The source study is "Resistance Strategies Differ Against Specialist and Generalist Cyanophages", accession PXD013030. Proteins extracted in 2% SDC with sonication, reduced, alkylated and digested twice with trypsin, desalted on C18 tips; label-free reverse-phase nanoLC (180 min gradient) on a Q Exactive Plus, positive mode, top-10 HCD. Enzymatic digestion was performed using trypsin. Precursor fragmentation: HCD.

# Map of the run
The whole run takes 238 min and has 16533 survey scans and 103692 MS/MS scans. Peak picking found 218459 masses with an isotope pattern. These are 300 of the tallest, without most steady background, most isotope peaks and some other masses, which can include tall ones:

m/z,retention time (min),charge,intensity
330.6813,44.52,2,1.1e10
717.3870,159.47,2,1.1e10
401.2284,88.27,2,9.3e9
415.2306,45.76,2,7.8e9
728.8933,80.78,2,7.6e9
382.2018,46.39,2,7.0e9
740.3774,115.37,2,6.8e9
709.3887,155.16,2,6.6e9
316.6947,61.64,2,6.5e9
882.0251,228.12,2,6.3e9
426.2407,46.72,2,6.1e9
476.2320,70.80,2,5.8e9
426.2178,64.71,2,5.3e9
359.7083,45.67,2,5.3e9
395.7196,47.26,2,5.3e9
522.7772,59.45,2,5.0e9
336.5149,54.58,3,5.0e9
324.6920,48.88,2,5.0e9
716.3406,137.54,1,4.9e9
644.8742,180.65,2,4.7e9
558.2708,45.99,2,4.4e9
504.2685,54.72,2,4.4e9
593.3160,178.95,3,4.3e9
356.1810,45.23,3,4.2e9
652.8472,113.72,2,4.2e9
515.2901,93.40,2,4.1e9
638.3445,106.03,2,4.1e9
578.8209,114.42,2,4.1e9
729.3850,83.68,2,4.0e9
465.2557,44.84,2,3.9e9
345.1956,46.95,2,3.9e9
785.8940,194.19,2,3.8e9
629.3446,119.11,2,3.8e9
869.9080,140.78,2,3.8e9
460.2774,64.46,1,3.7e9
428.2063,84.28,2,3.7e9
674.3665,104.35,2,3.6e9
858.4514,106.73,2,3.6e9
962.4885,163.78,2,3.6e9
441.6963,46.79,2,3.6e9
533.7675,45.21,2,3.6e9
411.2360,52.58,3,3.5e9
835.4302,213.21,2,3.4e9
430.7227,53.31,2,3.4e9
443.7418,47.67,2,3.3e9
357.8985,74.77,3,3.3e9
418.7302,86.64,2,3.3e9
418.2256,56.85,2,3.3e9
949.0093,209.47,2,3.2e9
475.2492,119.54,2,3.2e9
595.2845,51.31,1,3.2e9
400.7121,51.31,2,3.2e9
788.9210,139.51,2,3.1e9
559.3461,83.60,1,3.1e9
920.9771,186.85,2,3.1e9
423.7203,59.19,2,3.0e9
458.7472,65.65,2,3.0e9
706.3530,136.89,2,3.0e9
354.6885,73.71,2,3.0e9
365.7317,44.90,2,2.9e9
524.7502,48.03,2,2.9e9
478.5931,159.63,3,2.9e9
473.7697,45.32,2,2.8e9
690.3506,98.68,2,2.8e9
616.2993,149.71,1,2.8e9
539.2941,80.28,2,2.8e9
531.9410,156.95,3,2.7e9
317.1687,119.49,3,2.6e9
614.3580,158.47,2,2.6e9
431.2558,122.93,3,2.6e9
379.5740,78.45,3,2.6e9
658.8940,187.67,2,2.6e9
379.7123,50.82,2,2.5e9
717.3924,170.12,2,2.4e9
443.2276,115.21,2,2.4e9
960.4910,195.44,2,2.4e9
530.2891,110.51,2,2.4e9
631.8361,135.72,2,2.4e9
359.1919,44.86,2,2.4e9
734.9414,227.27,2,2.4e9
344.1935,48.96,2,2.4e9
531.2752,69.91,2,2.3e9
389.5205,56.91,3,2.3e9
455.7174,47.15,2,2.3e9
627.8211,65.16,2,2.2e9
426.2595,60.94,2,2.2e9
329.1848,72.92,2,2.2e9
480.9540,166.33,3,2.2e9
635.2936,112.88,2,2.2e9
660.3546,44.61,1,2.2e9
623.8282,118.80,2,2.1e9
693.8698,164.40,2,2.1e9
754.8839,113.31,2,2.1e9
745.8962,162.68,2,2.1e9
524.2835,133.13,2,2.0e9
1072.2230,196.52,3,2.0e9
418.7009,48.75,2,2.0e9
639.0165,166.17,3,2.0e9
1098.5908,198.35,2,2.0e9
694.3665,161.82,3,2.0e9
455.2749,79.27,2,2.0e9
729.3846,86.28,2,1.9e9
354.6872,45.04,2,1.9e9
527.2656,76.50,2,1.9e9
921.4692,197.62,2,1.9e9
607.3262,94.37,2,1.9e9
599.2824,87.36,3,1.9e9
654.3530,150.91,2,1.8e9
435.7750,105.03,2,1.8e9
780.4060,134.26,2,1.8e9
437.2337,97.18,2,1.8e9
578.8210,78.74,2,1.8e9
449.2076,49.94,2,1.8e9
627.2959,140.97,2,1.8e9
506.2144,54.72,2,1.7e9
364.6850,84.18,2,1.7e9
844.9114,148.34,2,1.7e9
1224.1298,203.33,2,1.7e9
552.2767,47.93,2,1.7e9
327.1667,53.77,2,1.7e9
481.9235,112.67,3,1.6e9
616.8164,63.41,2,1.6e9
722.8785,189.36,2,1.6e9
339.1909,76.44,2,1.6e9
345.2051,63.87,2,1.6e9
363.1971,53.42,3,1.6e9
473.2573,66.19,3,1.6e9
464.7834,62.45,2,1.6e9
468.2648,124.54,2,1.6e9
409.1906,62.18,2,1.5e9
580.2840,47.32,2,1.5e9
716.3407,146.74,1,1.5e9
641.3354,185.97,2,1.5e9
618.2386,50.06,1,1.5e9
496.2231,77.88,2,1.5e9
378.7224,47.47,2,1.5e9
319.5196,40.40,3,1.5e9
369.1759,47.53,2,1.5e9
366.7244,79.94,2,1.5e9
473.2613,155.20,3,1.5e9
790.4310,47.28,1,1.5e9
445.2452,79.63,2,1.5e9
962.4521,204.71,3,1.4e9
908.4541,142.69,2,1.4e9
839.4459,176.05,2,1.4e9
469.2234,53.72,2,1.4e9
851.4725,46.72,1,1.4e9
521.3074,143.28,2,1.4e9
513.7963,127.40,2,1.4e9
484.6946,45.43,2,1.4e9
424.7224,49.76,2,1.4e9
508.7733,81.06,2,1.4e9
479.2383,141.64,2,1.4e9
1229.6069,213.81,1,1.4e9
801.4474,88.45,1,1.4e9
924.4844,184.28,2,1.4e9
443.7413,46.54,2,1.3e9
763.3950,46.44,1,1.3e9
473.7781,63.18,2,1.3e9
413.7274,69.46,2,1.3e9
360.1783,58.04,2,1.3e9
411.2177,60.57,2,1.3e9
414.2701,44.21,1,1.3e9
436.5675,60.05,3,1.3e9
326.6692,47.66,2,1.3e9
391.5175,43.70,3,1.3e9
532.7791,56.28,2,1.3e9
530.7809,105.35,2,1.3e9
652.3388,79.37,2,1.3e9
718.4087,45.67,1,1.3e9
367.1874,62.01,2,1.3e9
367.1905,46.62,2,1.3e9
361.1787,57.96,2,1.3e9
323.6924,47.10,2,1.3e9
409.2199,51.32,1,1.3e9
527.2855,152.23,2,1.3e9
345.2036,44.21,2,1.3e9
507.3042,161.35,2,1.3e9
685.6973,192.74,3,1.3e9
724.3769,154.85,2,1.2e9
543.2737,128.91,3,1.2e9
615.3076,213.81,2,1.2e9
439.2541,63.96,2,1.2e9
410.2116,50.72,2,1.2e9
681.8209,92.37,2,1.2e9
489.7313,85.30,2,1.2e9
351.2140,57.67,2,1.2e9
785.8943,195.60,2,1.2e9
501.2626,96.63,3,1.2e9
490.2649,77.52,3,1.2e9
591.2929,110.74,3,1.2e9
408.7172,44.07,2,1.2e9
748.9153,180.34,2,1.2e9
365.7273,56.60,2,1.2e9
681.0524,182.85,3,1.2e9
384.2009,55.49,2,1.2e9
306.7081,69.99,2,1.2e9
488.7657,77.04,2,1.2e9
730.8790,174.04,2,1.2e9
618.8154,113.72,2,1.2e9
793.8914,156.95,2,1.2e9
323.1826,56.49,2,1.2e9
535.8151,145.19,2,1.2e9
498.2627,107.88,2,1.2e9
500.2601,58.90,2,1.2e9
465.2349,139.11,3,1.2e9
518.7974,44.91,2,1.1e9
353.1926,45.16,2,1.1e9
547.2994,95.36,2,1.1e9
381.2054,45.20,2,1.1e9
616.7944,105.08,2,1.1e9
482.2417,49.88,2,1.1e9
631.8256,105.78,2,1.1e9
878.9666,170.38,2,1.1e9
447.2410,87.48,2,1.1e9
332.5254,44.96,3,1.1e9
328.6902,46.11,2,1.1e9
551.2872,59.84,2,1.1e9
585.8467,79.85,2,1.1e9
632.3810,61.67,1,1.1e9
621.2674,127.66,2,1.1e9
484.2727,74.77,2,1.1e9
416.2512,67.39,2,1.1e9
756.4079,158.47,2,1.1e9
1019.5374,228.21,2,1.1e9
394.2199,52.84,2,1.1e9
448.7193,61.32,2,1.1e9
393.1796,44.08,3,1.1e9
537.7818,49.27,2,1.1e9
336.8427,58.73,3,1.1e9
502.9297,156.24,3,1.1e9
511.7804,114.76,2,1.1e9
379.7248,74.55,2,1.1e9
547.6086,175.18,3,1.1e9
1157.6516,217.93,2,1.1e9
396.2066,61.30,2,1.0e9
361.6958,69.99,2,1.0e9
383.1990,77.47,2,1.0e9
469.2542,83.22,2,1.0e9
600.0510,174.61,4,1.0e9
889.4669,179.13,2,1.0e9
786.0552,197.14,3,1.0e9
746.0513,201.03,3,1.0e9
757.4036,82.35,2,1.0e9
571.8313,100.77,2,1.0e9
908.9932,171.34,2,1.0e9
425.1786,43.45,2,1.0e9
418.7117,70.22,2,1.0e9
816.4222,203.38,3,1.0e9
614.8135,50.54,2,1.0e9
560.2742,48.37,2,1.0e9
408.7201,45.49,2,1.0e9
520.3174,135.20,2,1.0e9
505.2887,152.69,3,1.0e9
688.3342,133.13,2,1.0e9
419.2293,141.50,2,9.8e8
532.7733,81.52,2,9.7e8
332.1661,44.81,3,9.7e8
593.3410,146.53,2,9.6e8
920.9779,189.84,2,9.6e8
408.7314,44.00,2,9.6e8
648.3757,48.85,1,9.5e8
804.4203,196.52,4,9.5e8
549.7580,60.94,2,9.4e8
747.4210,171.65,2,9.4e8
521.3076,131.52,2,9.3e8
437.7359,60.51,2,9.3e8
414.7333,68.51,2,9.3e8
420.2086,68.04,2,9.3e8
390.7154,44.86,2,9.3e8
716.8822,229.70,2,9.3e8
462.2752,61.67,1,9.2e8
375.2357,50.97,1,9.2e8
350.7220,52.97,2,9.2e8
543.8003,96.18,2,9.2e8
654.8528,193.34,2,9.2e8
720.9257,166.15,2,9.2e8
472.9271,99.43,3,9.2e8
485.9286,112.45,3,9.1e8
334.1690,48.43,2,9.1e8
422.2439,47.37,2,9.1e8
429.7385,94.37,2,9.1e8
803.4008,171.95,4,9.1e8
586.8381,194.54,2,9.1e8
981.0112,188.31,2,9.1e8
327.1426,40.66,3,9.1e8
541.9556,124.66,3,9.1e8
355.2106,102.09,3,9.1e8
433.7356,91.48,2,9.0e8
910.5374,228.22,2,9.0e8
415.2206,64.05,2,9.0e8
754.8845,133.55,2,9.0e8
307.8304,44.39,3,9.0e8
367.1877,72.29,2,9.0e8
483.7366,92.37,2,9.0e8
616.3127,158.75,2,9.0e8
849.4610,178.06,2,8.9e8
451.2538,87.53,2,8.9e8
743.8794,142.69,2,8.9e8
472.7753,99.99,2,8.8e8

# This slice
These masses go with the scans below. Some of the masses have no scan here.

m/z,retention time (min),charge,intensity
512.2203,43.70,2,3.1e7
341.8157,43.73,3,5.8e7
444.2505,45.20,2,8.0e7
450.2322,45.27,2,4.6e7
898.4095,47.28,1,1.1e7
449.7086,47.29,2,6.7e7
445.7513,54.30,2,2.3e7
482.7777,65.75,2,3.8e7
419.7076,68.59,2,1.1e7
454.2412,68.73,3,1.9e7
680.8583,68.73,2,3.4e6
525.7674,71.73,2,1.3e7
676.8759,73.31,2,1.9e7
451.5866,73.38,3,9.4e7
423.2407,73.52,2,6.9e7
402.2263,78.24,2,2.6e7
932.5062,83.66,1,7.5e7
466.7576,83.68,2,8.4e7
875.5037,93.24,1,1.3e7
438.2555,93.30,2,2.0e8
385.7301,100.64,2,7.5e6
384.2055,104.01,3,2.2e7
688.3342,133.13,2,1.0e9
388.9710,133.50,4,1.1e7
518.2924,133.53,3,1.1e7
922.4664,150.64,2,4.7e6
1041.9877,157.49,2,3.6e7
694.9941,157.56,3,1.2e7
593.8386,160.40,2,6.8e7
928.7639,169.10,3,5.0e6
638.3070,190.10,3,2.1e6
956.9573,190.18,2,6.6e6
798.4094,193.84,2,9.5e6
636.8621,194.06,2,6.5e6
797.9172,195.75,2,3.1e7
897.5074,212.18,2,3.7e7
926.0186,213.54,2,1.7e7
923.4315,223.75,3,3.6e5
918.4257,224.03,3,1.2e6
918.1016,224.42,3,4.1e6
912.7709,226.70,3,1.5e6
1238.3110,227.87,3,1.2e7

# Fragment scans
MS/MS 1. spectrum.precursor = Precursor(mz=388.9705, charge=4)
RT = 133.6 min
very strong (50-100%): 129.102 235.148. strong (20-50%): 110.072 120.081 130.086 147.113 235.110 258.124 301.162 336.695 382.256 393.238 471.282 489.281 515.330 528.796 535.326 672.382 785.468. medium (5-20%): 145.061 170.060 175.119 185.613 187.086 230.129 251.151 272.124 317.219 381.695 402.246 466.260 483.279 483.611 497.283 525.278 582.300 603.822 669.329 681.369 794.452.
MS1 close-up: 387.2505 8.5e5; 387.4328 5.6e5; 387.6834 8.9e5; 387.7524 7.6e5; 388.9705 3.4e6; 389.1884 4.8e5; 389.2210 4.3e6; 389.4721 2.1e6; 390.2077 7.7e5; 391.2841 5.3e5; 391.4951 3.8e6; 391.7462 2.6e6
Fragment annotation: [(147.113, "y1"), (317.219, "y3"), (535.326, "y5"), (672.382, "y6"), (336.695, "y6++"), (785.468, "y7"), (393.238, "y7++"), (471.282, "y9++"), (528.796, "y10++"), (489.281, "y14+++"), (145.061, "b2"), (301.162, "b3"), (497.283, "b5"), (669.329, "b7"), (129.102, "y1-H2O"), (130.086, "y1-NH3"), (251.151, "int IH"), (272.124, "int VDG"), (110.072, "imm(H)"), (120.081, "imm(F)")]
Assignment: SGRPVDGVIHFAGLK (99%)

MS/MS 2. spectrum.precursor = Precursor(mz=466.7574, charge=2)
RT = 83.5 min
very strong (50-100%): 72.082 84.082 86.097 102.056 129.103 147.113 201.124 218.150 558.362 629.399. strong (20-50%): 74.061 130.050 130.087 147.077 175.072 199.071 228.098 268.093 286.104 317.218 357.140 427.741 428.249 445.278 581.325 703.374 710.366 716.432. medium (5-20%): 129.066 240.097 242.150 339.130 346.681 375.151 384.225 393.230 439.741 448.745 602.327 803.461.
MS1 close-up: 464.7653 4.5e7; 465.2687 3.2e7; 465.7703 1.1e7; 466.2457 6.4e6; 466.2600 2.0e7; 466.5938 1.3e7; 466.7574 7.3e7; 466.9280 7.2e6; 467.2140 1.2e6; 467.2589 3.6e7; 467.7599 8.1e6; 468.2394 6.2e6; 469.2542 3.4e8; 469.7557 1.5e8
Fragment annotation: [(147.113, "y1"), (218.150, "y2"), (317.218, "y3"), (445.278, "y4"), (558.362, "y5"), (629.399, "y6"), (716.432, "y7"), (803.461, "y8"), (130.050, "b1"), (375.151, "b4"), (129.103, "y1-H2O"), (130.087, "y1-NH3"), (201.124, "y2-NH3"), (428.249, "y4-NH3"), (393.230, "y8-H2O++"), (199.071, "b2-H2O"), (286.104, "b3-H2O"), (357.140, "b4-H2O"), (102.056, "a1"), (147.077, "int SS-CO"), (175.072, "int SS"), (242.150, "int IQ"), (72.082, "imm(V)"), (84.082, "imm(K-NH3)"), (86.097, "imm(L/I)")]
Assignment: [Acetyl]-SSSAIQVAK (99%)

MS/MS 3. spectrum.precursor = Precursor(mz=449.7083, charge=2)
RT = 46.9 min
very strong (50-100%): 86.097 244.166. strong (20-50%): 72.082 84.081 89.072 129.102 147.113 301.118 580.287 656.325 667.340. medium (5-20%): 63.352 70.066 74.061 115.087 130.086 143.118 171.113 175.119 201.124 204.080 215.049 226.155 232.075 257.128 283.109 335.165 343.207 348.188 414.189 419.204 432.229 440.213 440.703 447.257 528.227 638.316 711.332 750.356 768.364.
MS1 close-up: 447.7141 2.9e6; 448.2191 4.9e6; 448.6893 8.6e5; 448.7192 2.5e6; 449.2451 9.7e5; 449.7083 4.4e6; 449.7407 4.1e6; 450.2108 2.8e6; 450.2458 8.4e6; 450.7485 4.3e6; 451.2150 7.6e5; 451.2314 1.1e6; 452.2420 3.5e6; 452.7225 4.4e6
Fragment annotation: [(147.113, "y1"), (348.188, "y3"), (447.257, "y4"), (667.340, "y6"), (414.189, "y7++"), (232.075, "b2"), (129.102, "y1-H2O"), (130.086, "y1-NH3"), (204.080, "a2"), (440.703, "p-H2O++"), (72.082, "imm(V)"), (84.081, "imm(K-NH3)")]
Assignment: AC[Carbamidomethyl]GYVSNK (99%)

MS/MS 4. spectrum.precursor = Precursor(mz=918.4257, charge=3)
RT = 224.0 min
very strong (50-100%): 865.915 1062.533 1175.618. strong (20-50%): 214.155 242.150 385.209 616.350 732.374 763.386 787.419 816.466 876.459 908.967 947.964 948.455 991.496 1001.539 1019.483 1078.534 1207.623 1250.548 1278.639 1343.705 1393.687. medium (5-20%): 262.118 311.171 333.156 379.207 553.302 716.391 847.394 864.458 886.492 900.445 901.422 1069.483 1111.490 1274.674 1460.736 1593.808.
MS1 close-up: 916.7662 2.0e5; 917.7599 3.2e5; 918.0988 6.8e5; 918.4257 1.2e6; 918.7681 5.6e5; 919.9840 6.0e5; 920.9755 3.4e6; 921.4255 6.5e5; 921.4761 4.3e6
Fragment annotation: [(732.374, "y7"), (847.394, "y8"), (948.455, "y9"), (1019.483, "y10"), (1250.548, "y12"), (901.422, "y18-NH3++")]
Assignment: N[Deamidated]M[Oxidation]ITGAAQMDGAILVC[Carbamidomethyl]AATDGPMAQTK (30%); NM[Oxidation]ITGAAQ[Deamidated]MDGAILVC[Carbamidomethyl]AATDGPMAQTK (20%)

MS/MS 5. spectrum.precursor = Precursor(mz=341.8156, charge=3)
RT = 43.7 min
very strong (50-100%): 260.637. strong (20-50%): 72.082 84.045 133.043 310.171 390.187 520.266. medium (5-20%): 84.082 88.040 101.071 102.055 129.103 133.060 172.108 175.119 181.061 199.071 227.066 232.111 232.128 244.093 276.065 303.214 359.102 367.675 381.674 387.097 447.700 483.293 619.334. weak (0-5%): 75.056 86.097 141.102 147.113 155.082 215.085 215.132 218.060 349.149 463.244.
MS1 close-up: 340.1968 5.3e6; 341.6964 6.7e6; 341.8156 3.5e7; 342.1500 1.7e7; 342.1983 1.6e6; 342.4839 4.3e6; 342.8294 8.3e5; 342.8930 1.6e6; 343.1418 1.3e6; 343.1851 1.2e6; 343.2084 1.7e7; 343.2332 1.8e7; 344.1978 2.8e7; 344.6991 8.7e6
Fragment annotation: [(175.119, "y1"), (303.214, "y2"), (463.244, "y3"), (232.128, "y3++"), (520.266, "y4"), (260.637, "y4++"), (619.334, "y5"), (310.171, "y5++"), (390.187, "y6++"), (447.700, "y7++"), (381.674, "y6-NH3++"), (227.066, "b2-H2O"), (387.097, "b3-H2O"), (102.055, "a1"), (218.060, "int GC[Carbamidomethyl]"), (276.065, "int DC[Carbamidomethyl]"), (72.082, "imm(V)"), (84.045, "imm(E-H2O)"), (84.082, "imm(K-NH3)"), (88.040, "imm(D)"), (133.043, "imm(C(cam))")]
Assignment: EDC[Carbamidomethyl]VGC[Carbamidomethyl]KR (99%)

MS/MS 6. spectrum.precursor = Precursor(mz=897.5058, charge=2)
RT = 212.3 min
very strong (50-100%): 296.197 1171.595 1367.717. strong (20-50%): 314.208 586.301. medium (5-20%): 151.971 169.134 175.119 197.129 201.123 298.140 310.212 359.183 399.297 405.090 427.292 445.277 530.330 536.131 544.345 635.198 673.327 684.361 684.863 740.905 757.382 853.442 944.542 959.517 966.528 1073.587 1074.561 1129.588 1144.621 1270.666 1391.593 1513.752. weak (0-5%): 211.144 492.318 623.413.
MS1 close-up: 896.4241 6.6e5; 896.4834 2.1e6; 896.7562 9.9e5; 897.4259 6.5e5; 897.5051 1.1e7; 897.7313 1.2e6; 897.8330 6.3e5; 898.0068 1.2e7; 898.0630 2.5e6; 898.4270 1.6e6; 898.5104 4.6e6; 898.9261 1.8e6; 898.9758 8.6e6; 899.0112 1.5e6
Fragment annotation: [(175.119, "y1"), (530.330, "y4"), (959.517, "y9"), (1171.595, "y11"), (586.301, "y11++"), (1270.666, "y12"), (1367.717, "y13"), (684.361, "y13++"), (740.905, "y14++"), (201.123, "b2"), (314.208, "b3"), (427.292, "b4"), (623.413, "b6"), (296.197, "b3-H2O"), (399.297, "a4"), (169.134, "int PV-CO"), (197.129, "int PV"), (211.144, "int LP"), (310.212, "int LPV"), (684.863, "y13++ isotope")]
Assignment: LSILPVPDATAADLLER (99%)
Another precursor seems to contribute: C[Carbamidomethyl]TC[Carbamidomethyl]MVAEESAIVLQGK, 2+, precursor 898.42. Ions: y4 445.277, y5 544.345, y9 944.542, y10 1073.587, y11 1144.621

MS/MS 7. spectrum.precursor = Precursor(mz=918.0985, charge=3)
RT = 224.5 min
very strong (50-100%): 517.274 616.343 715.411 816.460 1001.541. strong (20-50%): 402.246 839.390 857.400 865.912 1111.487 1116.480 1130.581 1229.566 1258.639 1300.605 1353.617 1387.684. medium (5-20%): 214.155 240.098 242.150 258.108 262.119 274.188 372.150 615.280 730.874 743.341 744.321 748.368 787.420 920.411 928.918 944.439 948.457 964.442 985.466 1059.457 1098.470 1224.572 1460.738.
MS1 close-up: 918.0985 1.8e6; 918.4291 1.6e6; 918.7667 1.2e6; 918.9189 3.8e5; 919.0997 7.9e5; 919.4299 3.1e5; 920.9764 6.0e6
Fragment annotation: [(748.368, "y7"), (964.442, "y9"), (1387.684, "b14")]
Assignment: NMITGAAQMDGAILVC[Carbamidomethyl]AATDGPM[Oxidation]AQTK (25%)

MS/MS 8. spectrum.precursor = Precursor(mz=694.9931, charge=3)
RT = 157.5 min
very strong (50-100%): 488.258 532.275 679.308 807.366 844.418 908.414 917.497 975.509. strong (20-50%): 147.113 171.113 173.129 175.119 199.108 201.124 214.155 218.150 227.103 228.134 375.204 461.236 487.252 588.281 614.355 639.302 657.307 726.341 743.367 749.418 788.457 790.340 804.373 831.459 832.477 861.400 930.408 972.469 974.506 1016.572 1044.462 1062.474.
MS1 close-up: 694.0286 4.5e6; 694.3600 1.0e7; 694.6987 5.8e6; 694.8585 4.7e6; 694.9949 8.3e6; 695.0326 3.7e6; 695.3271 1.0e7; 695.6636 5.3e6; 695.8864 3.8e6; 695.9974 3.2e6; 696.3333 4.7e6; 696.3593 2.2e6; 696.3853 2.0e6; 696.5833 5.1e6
Fragment annotation: [(147.113, "y1"), (218.150, "y2"), (461.236, "y4"), (532.275, "y5"), (679.308, "y6"), (807.366, "y7"), (908.414, "y8"), (199.108, "b2"), (657.307, "b6"), (804.373, "b7"), (861.400, "b8"), (1062.474, "b10"), (201.124, "y2-NH3"), (743.367, "y7-CH4SO"), (790.340, "y7-NH3"), (844.418, "y8-CH4SO"), (639.302, "b6-H2O"), (1044.462, "b10-H2O"), (171.113, "a2"), (228.134, "int NL")]
Assignment: TPTLDEFGSNLTQM[Oxidation]ANEAK (99%)

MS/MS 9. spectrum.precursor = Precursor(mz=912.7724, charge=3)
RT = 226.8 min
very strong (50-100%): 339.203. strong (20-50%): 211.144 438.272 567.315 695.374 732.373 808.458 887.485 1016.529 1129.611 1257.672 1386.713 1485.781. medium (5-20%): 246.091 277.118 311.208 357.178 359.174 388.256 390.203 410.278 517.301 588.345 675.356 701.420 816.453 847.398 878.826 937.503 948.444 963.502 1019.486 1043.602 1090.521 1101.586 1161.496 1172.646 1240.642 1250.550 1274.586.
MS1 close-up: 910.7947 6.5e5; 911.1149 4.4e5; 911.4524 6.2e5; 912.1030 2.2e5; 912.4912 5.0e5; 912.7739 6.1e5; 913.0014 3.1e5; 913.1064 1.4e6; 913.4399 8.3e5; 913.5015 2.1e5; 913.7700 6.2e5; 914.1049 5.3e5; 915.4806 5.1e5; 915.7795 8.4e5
Fragment annotation: [(675.356, "y6"), (732.373, "y7"), (847.398, "y8"), (948.444, "y9"), (1019.486, "y10"), (1090.521, "y11"), (1250.550, "y12"), (246.091, "b2"), (359.174, "b3"), (1161.496, "b12"), (1274.586, "b13")]
Assignment: NMITGAAQMDGAILVC[Carbamidomethyl]AATDGPMAQTK (90%)

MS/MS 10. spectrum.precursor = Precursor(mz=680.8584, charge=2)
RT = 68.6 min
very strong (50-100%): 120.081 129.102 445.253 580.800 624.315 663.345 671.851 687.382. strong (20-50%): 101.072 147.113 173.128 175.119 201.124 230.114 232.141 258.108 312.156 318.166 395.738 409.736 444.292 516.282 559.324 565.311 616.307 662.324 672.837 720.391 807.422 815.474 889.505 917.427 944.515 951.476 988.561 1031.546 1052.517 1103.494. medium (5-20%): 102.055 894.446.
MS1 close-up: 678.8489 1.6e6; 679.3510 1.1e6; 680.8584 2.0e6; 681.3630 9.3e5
Fragment annotation: [(175.119, "y1"), (232.141, "y2"), (444.292, "y4"), (559.324, "y5"), (687.382, "y6"), (815.474, "y7"), (944.515, "y8"), (1031.546, "y9"), (516.282, "y9++"), (580.800, "y10++"), (624.315, "y11++"), (201.124, "b2"), (917.427, "b8"), (312.156, "b3-H2O"), (173.128, "a2"), (671.851, "p-H2O++"), (101.072, "imm(Q)"), (102.055, "imm(E)")]
Assignment: LSESEKQDLVGR (99%)

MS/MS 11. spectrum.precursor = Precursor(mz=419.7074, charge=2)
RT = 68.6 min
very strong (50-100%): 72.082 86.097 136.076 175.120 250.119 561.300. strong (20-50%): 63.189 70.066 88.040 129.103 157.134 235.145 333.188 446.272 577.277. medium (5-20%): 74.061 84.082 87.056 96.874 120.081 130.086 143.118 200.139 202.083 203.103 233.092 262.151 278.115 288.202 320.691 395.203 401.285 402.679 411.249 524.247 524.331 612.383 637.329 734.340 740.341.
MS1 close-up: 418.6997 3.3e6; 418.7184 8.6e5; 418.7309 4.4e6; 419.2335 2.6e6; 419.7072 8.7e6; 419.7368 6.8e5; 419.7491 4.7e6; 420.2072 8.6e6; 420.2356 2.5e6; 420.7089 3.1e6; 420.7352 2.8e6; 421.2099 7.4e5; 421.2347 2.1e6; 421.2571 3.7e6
Fragment annotation: [(175.120, "y1"), (262.151, "y2"), (333.188, "y3"), (446.272, "y4"), (561.300, "y5"), (278.115, "b2"), (87.056, "a1"), (250.119, "a2"), (86.097, "imm(L/I)"), (88.040, "imm(D)"), (136.076, "imm(Y)")]
Assignment: NYDLASR (95%)

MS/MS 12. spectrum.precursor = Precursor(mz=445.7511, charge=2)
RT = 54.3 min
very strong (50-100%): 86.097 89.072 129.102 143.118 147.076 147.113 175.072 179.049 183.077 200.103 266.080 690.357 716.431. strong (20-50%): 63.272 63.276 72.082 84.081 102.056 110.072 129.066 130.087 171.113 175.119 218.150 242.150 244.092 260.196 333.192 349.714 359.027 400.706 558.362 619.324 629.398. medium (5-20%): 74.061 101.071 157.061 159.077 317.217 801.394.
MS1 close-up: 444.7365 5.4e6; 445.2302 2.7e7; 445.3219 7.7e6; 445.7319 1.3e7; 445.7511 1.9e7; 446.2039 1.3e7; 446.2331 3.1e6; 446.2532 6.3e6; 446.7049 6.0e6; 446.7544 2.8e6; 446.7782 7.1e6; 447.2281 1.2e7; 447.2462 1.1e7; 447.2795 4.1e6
Against scan 2, the neutral mass is about 42.01 Da lighter. Recurring here: that scan's y1, y2, y3, y5, y6 and y7.
Fragment annotation: [(147.113, "y1"), (218.150, "y2"), (317.217, "y3"), (558.362, "y5"), (629.398, "y6"), (716.431, "y7"), (175.072, "b2"), (129.102, "y1-H2O"), (130.087, "y1-NH3"), (349.714, "y7-H2O++"), (157.061, "b2-H2O"), (244.092, "b3-H2O"), (147.076, "a2"), (72.082, "imm(V)"), (84.081, "imm(K-NH3)"), (86.097, "imm(L/I)"), (101.071, "imm(Q)")]
Assignment: SSSAIQVAK (99%)

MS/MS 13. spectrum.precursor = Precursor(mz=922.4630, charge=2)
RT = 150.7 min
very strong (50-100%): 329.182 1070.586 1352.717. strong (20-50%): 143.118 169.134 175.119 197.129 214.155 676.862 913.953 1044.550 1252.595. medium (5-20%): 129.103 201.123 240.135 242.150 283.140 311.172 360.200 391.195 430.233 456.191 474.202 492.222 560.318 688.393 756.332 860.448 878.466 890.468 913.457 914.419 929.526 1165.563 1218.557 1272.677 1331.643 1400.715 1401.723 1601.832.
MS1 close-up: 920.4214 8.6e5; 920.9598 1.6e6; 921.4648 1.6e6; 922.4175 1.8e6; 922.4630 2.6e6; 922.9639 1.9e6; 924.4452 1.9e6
Fragment annotation: [(175.119, "y1"), (391.195, "y3"), (688.393, "y6"), (860.448, "y8"), (1070.586, "y10"), (1352.717, "y13"), (676.862, "y13++"), (240.135, "b3-H2O"), (474.202, "b5-H2O"), (756.332, "b8-H2O"), (890.468, "p-CH4SO++"), (913.457, "p-H2O++"), (913.953, "p-NH3++"), (201.123, "int TV"), (283.140, "int PGQ")]
Assignment: GTVSM[Oxidation]PGQPLGDALLSER (90%)

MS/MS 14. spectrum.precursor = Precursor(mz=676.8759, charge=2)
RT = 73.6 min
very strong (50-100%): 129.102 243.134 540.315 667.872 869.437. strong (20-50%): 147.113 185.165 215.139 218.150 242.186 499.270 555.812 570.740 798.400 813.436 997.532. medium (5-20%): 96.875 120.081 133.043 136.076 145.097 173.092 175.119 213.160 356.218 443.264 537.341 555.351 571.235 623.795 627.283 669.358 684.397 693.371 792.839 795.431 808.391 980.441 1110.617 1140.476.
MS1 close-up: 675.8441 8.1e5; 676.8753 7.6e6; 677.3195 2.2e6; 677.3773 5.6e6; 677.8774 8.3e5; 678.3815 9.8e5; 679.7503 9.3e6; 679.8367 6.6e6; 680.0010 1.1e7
Fragment annotation: [(147.113, "y1"), (218.150, "y2"), (443.264, "y4"), (540.315, "y5"), (669.358, "y6"), (798.400, "y7"), (869.437, "y8"), (997.532, "y9"), (499.270, "y9++"), (1110.617, "y10"), (555.812, "y10++"), (243.134, "b2"), (356.218, "b3"), (555.351, "b5"), (684.397, "b6"), (813.436, "b7"), (129.102, "y1-H2O"), (537.341, "b5-H2O"), (795.431, "b7-H2O"), (215.139, "a2"), (667.872, "p-H2O++"), (242.186, "int LK")]
Assignment: EILKAEEPPQAK (99%)

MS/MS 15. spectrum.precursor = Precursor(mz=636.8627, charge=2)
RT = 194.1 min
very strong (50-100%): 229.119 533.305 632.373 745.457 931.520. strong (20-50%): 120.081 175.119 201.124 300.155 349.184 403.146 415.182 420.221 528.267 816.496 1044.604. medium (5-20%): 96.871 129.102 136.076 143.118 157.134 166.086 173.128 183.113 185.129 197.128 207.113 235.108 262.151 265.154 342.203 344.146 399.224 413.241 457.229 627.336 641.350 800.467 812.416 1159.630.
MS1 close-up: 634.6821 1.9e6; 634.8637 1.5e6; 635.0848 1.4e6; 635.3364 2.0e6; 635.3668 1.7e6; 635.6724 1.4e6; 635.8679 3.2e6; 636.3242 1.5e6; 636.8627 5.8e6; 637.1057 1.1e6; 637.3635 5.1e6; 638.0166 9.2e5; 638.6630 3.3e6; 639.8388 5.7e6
Fragment annotation: [(175.119, "y1"), (262.151, "y2"), (349.184, "y3"), (420.221, "y4"), (533.305, "y5"), (632.373, "y6"), (745.457, "y7"), (816.496, "y8"), (931.520, "y9"), (1044.604, "y10"), (1159.630, "y11"), (229.119, "b2"), (342.203, "b3"), (457.229, "b4"), (528.267, "b5"), (641.350, "b6"), (201.124, "a2"), (157.134, "int AL-CO"), (185.129, "int AL"), (300.155, "int LDA"), (344.146, "int DLD"), (399.224, "int DALV"), (413.241, "int LDAL"), (415.182, "int DLDA")]
Assignment: LDLDALVLASSR (99%)

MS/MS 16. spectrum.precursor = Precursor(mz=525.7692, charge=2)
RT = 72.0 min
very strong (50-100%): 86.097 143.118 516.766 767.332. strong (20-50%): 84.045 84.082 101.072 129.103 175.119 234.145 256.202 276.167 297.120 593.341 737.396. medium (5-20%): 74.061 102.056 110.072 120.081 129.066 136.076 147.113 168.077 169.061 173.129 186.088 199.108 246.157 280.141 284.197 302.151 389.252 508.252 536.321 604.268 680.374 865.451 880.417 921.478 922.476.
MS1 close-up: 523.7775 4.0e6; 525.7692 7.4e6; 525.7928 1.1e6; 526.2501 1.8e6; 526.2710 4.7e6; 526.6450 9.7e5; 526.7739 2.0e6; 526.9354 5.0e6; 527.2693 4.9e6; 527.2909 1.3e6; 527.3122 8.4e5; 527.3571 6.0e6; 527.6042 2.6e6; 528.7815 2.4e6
Fragment annotation: [(175.119, "y1"), (276.167, "y2"), (389.252, "y3"), (536.321, "y4"), (593.341, "y5"), (680.374, "y6"), (737.396, "y7"), (865.451, "y8"), (922.476, "y9"), (186.088, "b2"), (168.077, "b2-H2O"), (169.061, "b2-NH3"), (297.120, "b3-NH3"), (101.072, "a1"), (516.766, "p-H2O++"), (74.061, "imm(T)"), (84.045, "imm(Q-NH3)"), (86.097, "imm(L/I)"), (120.081, "imm(F)")]
Assignment: QGQGSGFITR (99%)

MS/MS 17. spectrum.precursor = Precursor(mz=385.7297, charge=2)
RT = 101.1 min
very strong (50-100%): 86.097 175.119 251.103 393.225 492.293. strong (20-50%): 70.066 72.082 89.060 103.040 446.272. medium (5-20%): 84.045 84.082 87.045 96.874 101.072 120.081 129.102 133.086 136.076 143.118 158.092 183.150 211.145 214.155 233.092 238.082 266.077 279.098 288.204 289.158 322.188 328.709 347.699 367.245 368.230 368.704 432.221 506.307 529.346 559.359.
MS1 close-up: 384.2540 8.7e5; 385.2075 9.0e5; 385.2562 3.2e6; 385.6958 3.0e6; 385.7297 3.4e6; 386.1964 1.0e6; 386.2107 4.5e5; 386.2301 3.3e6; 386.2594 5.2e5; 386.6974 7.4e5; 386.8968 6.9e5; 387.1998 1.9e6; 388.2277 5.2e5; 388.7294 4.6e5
Fragment annotation: [(175.119, "y1"), (288.204, "y2"), (446.272, "y4"), (559.359, "y5"), (328.709, "y6++"), (158.092, "y1-NH3"), (70.066, "imm(P)"), (86.097, "imm(L/I)")]
Assignment: NPLSALR (99%)

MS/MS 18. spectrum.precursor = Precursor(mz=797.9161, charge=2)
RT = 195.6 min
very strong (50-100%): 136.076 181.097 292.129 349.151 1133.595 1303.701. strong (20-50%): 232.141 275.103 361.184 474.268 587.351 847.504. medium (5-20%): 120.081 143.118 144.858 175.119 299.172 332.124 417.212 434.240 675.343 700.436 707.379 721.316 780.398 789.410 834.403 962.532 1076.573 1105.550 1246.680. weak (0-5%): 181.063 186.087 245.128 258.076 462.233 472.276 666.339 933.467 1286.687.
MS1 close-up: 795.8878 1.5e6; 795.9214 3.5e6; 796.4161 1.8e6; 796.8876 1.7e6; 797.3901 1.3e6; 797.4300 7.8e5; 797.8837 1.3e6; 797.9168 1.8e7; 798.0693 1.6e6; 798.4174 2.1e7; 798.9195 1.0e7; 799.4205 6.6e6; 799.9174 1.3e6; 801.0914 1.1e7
Fragment annotation: [(175.119, "y1"), (232.141, "y2"), (361.184, "y3"), (474.268, "y4"), (587.351, "y5"), (700.436, "y6"), (847.504, "y7"), (962.532, "y8"), (1076.573, "y9"), (1133.595, "y10"), (1246.680, "y11"), (1303.701, "y12"), (292.129, "b2"), (349.151, "b3"), (462.233, "b4"), (707.379, "y13-H2O++"), (275.103, "b2-NH3"), (332.124, "b3-NH3"), (434.240, "a4"), (186.087, "int QG"), (299.172, "int QGL"), (120.081, "imm(F)"), (136.076, "imm(Y)")]
Assignment: YQGLGNDFLILEGR (99%)

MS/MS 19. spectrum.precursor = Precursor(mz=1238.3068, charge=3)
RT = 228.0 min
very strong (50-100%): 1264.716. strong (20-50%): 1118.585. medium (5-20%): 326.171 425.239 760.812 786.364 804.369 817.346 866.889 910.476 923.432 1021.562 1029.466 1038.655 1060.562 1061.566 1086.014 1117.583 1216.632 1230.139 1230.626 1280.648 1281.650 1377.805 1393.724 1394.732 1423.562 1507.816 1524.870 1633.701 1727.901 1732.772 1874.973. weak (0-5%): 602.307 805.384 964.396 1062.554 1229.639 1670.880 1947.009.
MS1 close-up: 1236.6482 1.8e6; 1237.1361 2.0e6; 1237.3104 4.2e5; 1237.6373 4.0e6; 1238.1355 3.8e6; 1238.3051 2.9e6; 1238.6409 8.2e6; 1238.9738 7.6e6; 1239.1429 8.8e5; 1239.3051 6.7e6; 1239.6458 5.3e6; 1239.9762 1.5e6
Fragment annotation: [(1264.716, "y12"), (1377.805, "y13"), (1524.870, "y14"), (804.369, "b8"), (964.396, "b9"), (1423.562, "b13"), (1633.701, "b15"), (1732.772, "b16"), (786.364, "b8-H2O"), (326.171, "int DPI"), (425.239, "int DPIV")]
Assignment: NTTTGDTLC[Carbamidomethyl]TQDDPIVLETLFIPEPVISVAVEPK (60%)
Another precursor seems to contribute: GLETGAAFGYLLYGPFTIC[Carbamidomethyl]GPLR, 2+, precursor 1237.14. Ions: y5 602.307, y9 1060.562, y10 1117.583, y11 1280.648, y12 1393.724

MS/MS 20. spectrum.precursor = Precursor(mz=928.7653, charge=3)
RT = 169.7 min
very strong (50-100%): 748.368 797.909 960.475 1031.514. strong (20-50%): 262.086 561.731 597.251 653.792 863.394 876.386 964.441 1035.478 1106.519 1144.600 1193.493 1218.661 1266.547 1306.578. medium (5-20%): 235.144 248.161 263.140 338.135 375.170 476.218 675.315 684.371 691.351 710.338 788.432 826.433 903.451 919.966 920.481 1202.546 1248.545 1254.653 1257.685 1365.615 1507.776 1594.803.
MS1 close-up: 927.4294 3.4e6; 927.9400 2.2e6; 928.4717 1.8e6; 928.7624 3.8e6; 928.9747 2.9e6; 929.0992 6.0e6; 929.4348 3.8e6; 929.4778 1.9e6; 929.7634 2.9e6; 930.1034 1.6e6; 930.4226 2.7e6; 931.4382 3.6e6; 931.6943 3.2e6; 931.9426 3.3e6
Fragment annotation: [(248.161, "y2"), (691.351, "y6"), (748.368, "y7"), (863.394, "y8"), (964.441, "y9"), (1035.478, "y10"), (1106.519, "y11"), (1266.547, "y12"), (1365.615, "y13"), (1193.493, "b12"), (1306.578, "b13"), (684.371, "y7-CH4SO"), (1202.546, "y12-CH4SO"), (1248.545, "y12-H2O")]
Assignment: NMITGAAQM[Dioxidation]DGAILVC[Carbamidomethyl]AATDGPM[Oxidation]AQTK (20%); NM[Dioxidation]ITGAAQMDGAILVC[Carbamidomethyl]AATDGPM[Oxidation]AQTK (15%)
The fragments leave the site open.

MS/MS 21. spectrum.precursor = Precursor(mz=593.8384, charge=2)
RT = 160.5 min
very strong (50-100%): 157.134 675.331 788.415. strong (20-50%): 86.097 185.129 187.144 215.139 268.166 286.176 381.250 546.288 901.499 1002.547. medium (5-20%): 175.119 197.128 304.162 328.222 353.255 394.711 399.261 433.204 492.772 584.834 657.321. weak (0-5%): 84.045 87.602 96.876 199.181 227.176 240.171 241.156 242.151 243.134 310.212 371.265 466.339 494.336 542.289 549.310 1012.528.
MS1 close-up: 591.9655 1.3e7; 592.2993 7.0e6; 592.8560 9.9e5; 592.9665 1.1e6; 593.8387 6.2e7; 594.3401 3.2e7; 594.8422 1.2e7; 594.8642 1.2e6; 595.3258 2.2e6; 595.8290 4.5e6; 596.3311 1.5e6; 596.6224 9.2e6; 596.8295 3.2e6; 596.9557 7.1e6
Fragment annotation: [(175.119, "y1"), (304.162, "y2"), (433.204, "y3"), (546.288, "y4"), (675.331, "y5"), (788.415, "y6"), (394.711, "y6++"), (901.499, "y7"), (1002.547, "y8"), (185.129, "b2"), (286.176, "b3"), (399.261, "b4"), (657.321, "y5-H2O"), (492.772, "y8-H2O++"), (549.310, "y9-H2O++"), (268.166, "b3-H2O"), (381.250, "b4-H2O"), (494.336, "b5-H2O"), (157.134, "a2"), (371.265, "a4"), (584.834, "p-H2O++"), (187.144, "int LT-CO"), (197.128, "int LT-H2O"), (199.181, "int LI-CO"), (215.139, "int LT"), (227.176, "int LI"), (243.134, "int IE"), (310.212, "int LTL-H2O"), (328.222, "int LTL"), (84.045, "imm(E-H2O)"), (86.097, "imm(L/I)")]
Assignment: ALTLIELEER (99%)

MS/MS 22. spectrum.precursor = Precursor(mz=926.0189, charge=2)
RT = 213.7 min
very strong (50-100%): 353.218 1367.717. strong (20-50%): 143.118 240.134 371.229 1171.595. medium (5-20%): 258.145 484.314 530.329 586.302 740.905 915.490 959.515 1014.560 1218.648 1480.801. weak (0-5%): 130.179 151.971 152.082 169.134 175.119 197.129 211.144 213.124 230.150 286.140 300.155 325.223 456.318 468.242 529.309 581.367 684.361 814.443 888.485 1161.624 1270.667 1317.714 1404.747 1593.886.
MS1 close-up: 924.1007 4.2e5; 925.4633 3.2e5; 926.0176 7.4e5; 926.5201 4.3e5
Relative to scan 6, the neutral mass is about 57.03 Da heavier. Shared peaks include that scan's y4, y9, y11, y11++, y12, y13, y13++ and y14++. Shifted by that mass: scan 6's b2 to 258.145, b3 to 371.229, b4 to 484.314.
Fragment annotation: [(175.119, "y1"), (530.329, "y4"), (888.485, "y8"), (959.515, "y9"), (1171.595, "y11"), (586.302, "y11++"), (1270.667, "y12"), (1367.717, "y13"), (684.361, "y13++"), (1480.801, "y14"), (740.905, "y14++"), (1593.886, "y15"), (258.145, "b2"), (371.229, "b3"), (484.314, "b4"), (581.367, "b5"), (240.134, "b2-H2O"), (353.218, "b3-H2O"), (143.118, "a1"), (230.150, "a2"), (456.318, "a4"), (169.134, "int PV-CO"), (197.129, "int PV"), (211.144, "int LP"), (300.155, "int ADL")]
Assignment: [Carbamidomethyl]-LSILPVPDATAADLLER (70%)

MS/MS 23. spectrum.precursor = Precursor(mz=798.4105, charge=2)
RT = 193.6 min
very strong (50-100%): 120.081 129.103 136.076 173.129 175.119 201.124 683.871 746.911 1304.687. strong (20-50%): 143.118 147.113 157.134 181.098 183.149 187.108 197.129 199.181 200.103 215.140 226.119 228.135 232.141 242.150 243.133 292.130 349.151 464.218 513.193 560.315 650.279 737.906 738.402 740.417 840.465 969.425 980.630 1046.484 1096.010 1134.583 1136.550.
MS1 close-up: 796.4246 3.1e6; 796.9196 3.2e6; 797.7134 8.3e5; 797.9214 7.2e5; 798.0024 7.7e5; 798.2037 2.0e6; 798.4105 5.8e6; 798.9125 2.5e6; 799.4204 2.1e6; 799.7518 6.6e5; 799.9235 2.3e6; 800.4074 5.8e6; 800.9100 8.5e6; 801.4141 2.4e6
Compared with scan 18, the neutral mass is about 0.99 Da heavier. Shared peaks include that scan's b2, b3, y1 and y2. Shifted by that mass: that scan's y10 to 1134.583, y12 to 1304.687.
Fragment annotation: [(175.119, "y1"), (232.141, "y2"), (1134.583, "y10"), (1304.687, "y12"), (292.130, "b2"), (349.151, "b3"), (228.135, "int GLG"), (120.081, "imm(F)"), (136.076, "imm(Y)")]
Assignment: YQGLGN[Deamidated]DFLILEGR (50%)

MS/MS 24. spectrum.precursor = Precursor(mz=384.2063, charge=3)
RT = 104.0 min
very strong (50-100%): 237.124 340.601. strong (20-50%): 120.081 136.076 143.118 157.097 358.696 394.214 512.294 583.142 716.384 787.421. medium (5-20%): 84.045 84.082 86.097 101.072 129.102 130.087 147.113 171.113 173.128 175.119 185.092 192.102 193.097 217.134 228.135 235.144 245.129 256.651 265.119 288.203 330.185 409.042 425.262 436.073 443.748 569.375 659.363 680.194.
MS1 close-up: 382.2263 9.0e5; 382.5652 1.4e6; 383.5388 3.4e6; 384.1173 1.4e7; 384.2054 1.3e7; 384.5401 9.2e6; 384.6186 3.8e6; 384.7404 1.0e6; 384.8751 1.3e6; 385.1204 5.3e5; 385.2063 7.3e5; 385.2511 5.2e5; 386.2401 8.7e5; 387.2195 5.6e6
Fragment annotation: [(175.119, "y1"), (288.203, "y2"), (425.262, "y3"), (512.294, "y4"), (256.651, "y4++"), (659.363, "y5"), (330.185, "y5++"), (716.384, "y6"), (358.696, "y6++"), (787.421, "y7"), (394.214, "y7++"), (443.748, "y8++"), (265.119, "b2"), (237.124, "a2"), (143.118, "int VA-CO"), (171.113, "int VA"), (228.135, "int VAG"), (86.097, "imm(L/I)"), (120.081, "imm(F)"), (136.076, "imm(Y)")]
Assignment: TYVAGFSHLR (99%)

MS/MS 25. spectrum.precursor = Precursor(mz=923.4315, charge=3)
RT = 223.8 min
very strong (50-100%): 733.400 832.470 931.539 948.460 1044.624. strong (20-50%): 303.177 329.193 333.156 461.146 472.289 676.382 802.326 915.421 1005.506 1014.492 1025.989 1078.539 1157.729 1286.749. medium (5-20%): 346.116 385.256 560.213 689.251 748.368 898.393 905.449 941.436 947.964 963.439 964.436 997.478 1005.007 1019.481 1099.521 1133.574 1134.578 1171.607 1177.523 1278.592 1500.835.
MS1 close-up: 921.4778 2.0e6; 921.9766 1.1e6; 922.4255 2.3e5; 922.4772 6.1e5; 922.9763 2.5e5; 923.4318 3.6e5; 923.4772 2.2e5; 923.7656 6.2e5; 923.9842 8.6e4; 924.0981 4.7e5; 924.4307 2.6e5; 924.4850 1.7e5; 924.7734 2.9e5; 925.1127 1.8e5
Fragment annotation: [(948.460, "y9"), (1019.481, "y10")]
Assignment: NM[Oxidation]ITGAAQM[Oxidation]DGAILVC[Carbamidomethyl]AATDGPMAQTK (10%); NMITGAAQM[Oxidation]DGAILVC[Carbamidomethyl]AATDGPM[Oxidation]AQTK (10%); NM[Oxidation]ITGAAQMDGAILVC[Carbamidomethyl]AATDGPM[Oxidation]AQTK (5%)
The fragments leave the site open.

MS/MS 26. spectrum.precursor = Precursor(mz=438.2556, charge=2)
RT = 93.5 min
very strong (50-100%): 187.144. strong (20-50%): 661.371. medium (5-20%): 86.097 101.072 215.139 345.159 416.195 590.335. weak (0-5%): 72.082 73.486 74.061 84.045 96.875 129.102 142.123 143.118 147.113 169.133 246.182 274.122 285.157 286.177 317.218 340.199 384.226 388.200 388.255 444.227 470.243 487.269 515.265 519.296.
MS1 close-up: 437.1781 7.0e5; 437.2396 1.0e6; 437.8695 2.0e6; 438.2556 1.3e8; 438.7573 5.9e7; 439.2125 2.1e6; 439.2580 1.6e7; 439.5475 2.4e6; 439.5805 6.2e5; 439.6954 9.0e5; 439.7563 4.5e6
Fragment annotation: [(147.113, "y1"), (246.182, "y2"), (317.218, "y3"), (388.255, "y4"), (519.296, "y5"), (590.335, "y6"), (661.371, "y7"), (215.139, "b2"), (286.177, "b3"), (129.102, "y1-H2O"), (470.243, "b5-H2O"), (74.061, "a1"), (187.144, "a2"), (274.122, "int AAM"), (345.159, "int AAMA"), (72.082, "imm(V)"), (86.097, "imm(L/I)")]
Assignment: TIAAMAAVK (99%)

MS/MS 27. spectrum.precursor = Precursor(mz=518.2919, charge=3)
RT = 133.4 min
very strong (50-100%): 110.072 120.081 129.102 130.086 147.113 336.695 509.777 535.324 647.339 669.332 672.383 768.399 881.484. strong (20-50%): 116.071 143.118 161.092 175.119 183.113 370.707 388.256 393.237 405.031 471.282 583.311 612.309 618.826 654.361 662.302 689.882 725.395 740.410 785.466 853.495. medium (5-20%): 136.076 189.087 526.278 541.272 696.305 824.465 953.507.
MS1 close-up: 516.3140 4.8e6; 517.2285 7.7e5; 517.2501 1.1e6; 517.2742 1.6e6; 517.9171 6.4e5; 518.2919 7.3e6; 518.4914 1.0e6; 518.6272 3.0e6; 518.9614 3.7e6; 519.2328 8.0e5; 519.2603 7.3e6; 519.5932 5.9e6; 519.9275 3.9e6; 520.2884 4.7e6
The same neutral mass as scan 1, at another charge and at about the same time. Recurring here: scan 1's b7, y1, y5, y6, y6++, y7, y7++ and y9++.
Fragment annotation: [(147.113, "y1"), (388.256, "y4"), (535.324, "y5"), (672.383, "y6"), (336.695, "y6++"), (785.466, "y7"), (393.237, "y7++"), (471.282, "y9++"), (612.309, "b6"), (669.332, "b7"), (768.399, "b8"), (881.484, "b9"), (509.777, "b10++"), (583.311, "b11++"), (618.826, "b12++"), (647.339, "b13++"), (129.102, "y1-H2O"), (130.086, "y1-NH3"), (740.410, "a8"), (853.495, "a9"), (110.072, "imm(H)"), (120.081, "imm(F)")]
Assignment: SGRPVDGVIHFAGLK (99%)

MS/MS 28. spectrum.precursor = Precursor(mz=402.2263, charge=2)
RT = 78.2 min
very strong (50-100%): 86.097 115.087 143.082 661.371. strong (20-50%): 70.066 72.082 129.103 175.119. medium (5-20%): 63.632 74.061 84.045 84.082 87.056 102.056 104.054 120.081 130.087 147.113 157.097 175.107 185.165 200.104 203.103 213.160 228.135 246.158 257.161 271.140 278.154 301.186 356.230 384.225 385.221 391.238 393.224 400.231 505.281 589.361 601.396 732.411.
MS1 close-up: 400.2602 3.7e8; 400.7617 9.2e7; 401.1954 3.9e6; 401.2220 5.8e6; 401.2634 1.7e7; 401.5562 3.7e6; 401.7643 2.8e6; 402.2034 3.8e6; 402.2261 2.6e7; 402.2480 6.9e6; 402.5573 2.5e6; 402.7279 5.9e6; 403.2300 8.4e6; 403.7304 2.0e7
Fragment annotation: [(147.113, "y1"), (278.154, "y2"), (391.238, "y3"), (505.281, "y4"), (661.371, "y6"), (732.411, "y7"), (143.082, "b2"), (200.104, "b3"), (129.103, "y1-H2O"), (130.087, "y1-NH3"), (115.087, "a2"), (393.224, "p-H2O++"), (157.097, "int GV"), (228.135, "int NL"), (271.140, "int GVN"), (384.225, "int GVNL"), (72.082, "imm(V)"), (84.082, "imm(K-NH3)"), (86.097, "imm(L/I)"), (87.056, "imm(N)"), (104.054, "imm(M)")]
Assignment: AAGVNLMK (99%)

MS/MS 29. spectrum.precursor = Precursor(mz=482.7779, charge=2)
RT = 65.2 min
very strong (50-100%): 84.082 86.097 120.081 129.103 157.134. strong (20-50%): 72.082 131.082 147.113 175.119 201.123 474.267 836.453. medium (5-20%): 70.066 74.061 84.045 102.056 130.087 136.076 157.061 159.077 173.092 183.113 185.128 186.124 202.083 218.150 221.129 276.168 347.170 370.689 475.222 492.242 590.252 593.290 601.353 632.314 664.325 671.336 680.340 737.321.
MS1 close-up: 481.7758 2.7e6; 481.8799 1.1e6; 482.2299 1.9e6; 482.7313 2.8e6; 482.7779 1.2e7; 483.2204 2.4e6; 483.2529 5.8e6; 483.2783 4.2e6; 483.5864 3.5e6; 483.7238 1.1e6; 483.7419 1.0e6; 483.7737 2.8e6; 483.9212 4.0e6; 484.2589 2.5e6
Fragment annotation: [(147.113, "y1"), (218.150, "y2"), (836.453, "y8"), (186.124, "b2"), (129.103, "y1-H2O"), (130.087, "y1-NH3"), (201.123, "y2-NH3"), (474.267, "p-NH3++"), (74.061, "imm(T)"), (84.045, "imm(E-H2O)"), (84.082, "imm(K-NH3)"), (86.097, "imm(L/I)"), (102.056, "imm(E)"), (120.081, "imm(F)")]
Assignment: KGAIEFTAK (98%)

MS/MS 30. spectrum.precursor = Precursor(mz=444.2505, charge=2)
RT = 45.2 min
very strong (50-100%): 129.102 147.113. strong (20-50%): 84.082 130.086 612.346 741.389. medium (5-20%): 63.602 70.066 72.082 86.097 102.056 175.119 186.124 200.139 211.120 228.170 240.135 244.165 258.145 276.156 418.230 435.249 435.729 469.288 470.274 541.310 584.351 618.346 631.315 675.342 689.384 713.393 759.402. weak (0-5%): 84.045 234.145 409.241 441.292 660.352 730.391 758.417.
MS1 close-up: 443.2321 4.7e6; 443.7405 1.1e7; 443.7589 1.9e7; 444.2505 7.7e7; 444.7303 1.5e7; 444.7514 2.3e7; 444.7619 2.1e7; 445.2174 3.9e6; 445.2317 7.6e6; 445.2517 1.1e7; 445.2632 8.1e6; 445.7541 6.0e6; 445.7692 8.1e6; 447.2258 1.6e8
Fragment annotation: [(147.113, "y1"), (276.156, "y2"), (418.230, "y4"), (660.352, "y6"), (470.274, "b4"), (541.310, "b5"), (612.346, "b6"), (741.389, "b7"), (129.102, "y1-H2O"), (130.086, "y1-NH3"), (258.145, "y2-H2O"), (211.120, "b2-NH3"), (584.351, "a6"), (713.393, "a7"), (435.249, "p-H2O++"), (84.045, "imm(E-H2O)"), (84.082, "imm(K-NH3)"), (86.097, "imm(L/I)"), (102.056, "imm(E)")]
Assignment: ARLEAAEK (99%)

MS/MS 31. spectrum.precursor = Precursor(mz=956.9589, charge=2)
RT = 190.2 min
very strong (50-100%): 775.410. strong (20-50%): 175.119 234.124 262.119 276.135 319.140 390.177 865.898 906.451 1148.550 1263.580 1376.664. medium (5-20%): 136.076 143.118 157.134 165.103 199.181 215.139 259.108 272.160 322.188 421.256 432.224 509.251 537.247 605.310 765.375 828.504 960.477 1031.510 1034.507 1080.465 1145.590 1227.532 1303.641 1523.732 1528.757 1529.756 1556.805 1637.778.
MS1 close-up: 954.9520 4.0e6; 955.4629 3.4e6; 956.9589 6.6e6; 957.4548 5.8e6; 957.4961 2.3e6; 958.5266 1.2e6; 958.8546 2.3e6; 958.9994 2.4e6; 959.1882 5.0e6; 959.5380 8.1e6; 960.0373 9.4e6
Fragment annotation: [(175.119, "y1"), (322.188, "y2"), (421.256, "y3"), (775.410, "y6"), (906.451, "y7"), (1034.507, "y8"), (1148.550, "y9"), (1263.580, "y10"), (1376.664, "y11"), (1523.732, "y12"), (1637.778, "y13"), (276.135, "b2"), (390.177, "b3"), (537.247, "b4"), (259.108, "b2-NH3"), (509.251, "a4"), (234.124, "int NF-CO"), (262.119, "int NF")]
Assignment: FQNFLDNQMPQEVFR (99%)

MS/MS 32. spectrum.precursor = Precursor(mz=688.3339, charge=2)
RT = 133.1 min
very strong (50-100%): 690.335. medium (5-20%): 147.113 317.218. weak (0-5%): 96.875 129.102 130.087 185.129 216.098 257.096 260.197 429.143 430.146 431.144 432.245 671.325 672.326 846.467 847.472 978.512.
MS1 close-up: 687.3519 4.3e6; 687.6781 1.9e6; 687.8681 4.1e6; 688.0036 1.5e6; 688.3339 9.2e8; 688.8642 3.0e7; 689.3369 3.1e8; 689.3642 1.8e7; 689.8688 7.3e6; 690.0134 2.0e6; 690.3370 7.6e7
Fragment annotation: no assignments
Assignment: unidentified

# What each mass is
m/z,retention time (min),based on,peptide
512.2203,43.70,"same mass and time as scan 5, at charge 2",EDC[Carbamidomethyl]VGC[Carbamidomethyl]KR
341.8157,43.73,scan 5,EDC[Carbamidomethyl]VGC[Carbamidomethyl]KR
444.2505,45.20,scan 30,ARLEAAEK
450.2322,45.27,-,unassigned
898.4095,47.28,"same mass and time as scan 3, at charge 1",AC[Carbamidomethyl]GYVSNK
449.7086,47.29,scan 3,AC[Carbamidomethyl]GYVSNK
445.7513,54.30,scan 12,SSSAIQVAK
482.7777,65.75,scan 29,KGAIEFTAK
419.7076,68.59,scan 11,NYDLASR
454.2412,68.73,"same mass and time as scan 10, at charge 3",LSESEKQDLVGR
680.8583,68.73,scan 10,LSESEKQDLVGR
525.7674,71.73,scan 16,QGQGSGFITR
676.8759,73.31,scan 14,EILKAEEPPQAK
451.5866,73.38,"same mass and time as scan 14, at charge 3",EILKAEEPPQAK
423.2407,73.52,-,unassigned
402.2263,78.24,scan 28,AAGVNLMK
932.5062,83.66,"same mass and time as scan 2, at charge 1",[Acetyl]-SSSAIQVAK
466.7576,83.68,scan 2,[Acetyl]-SSSAIQVAK
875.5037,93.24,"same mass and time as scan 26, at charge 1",TIAAMAAVK
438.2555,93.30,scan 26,TIAAMAAVK
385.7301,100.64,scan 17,NPLSALR
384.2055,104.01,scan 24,TYVAGFSHLR
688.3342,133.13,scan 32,unassigned
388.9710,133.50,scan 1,SGRPVDGVIHFAGLK
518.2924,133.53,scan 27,SGRPVDGVIHFAGLK
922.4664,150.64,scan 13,GTVSM[Oxidation]PGQPLGDALLSER
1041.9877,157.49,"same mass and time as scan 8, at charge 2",TPTLDEFGSNLTQM[Oxidation]ANEAK
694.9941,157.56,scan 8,TPTLDEFGSNLTQM[Oxidation]ANEAK
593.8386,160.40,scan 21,ALTLIELEER
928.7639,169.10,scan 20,NMITGAAQM[Dioxidation]DGAILVC[Carbamidomethyl]AATDGPM[Oxidation]AQTK (only a guess)
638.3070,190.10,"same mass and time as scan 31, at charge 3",FQNFLDNQMPQEVFR
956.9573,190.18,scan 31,FQNFLDNQMPQEVFR
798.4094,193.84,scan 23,YQGLGN[Deamidated]DFLILEGR (uncertain)
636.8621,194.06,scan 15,LDLDALVLASSR
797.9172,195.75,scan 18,YQGLGNDFLILEGR
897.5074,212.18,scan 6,LSILPVPDATAADLLER
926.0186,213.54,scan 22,[Carbamidomethyl]-LSILPVPDATAADLLER (uncertain)
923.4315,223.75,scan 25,NM[Oxidation]ITGAAQM[Oxidation]DGAILVC[Carbamidomethyl]AATDGPMAQTK (only a guess)
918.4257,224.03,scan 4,N[Deamidated]M[Oxidation]ITGAAQMDGAILVC[Carbamidomethyl]AATDGPMAQTK (only a guess)
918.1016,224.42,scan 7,NMITGAAQMDGAILVC[Carbamidomethyl]AATDGPM[Oxidation]AQTK (only a guess)
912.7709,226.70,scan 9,NMITGAAQMDGAILVC[Carbamidomethyl]AATDGPMAQTK
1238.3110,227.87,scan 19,NTTTGDTLC[Carbamidomethyl]TQDDPIVLETLFIPEPVISVAVEPK (uncertain)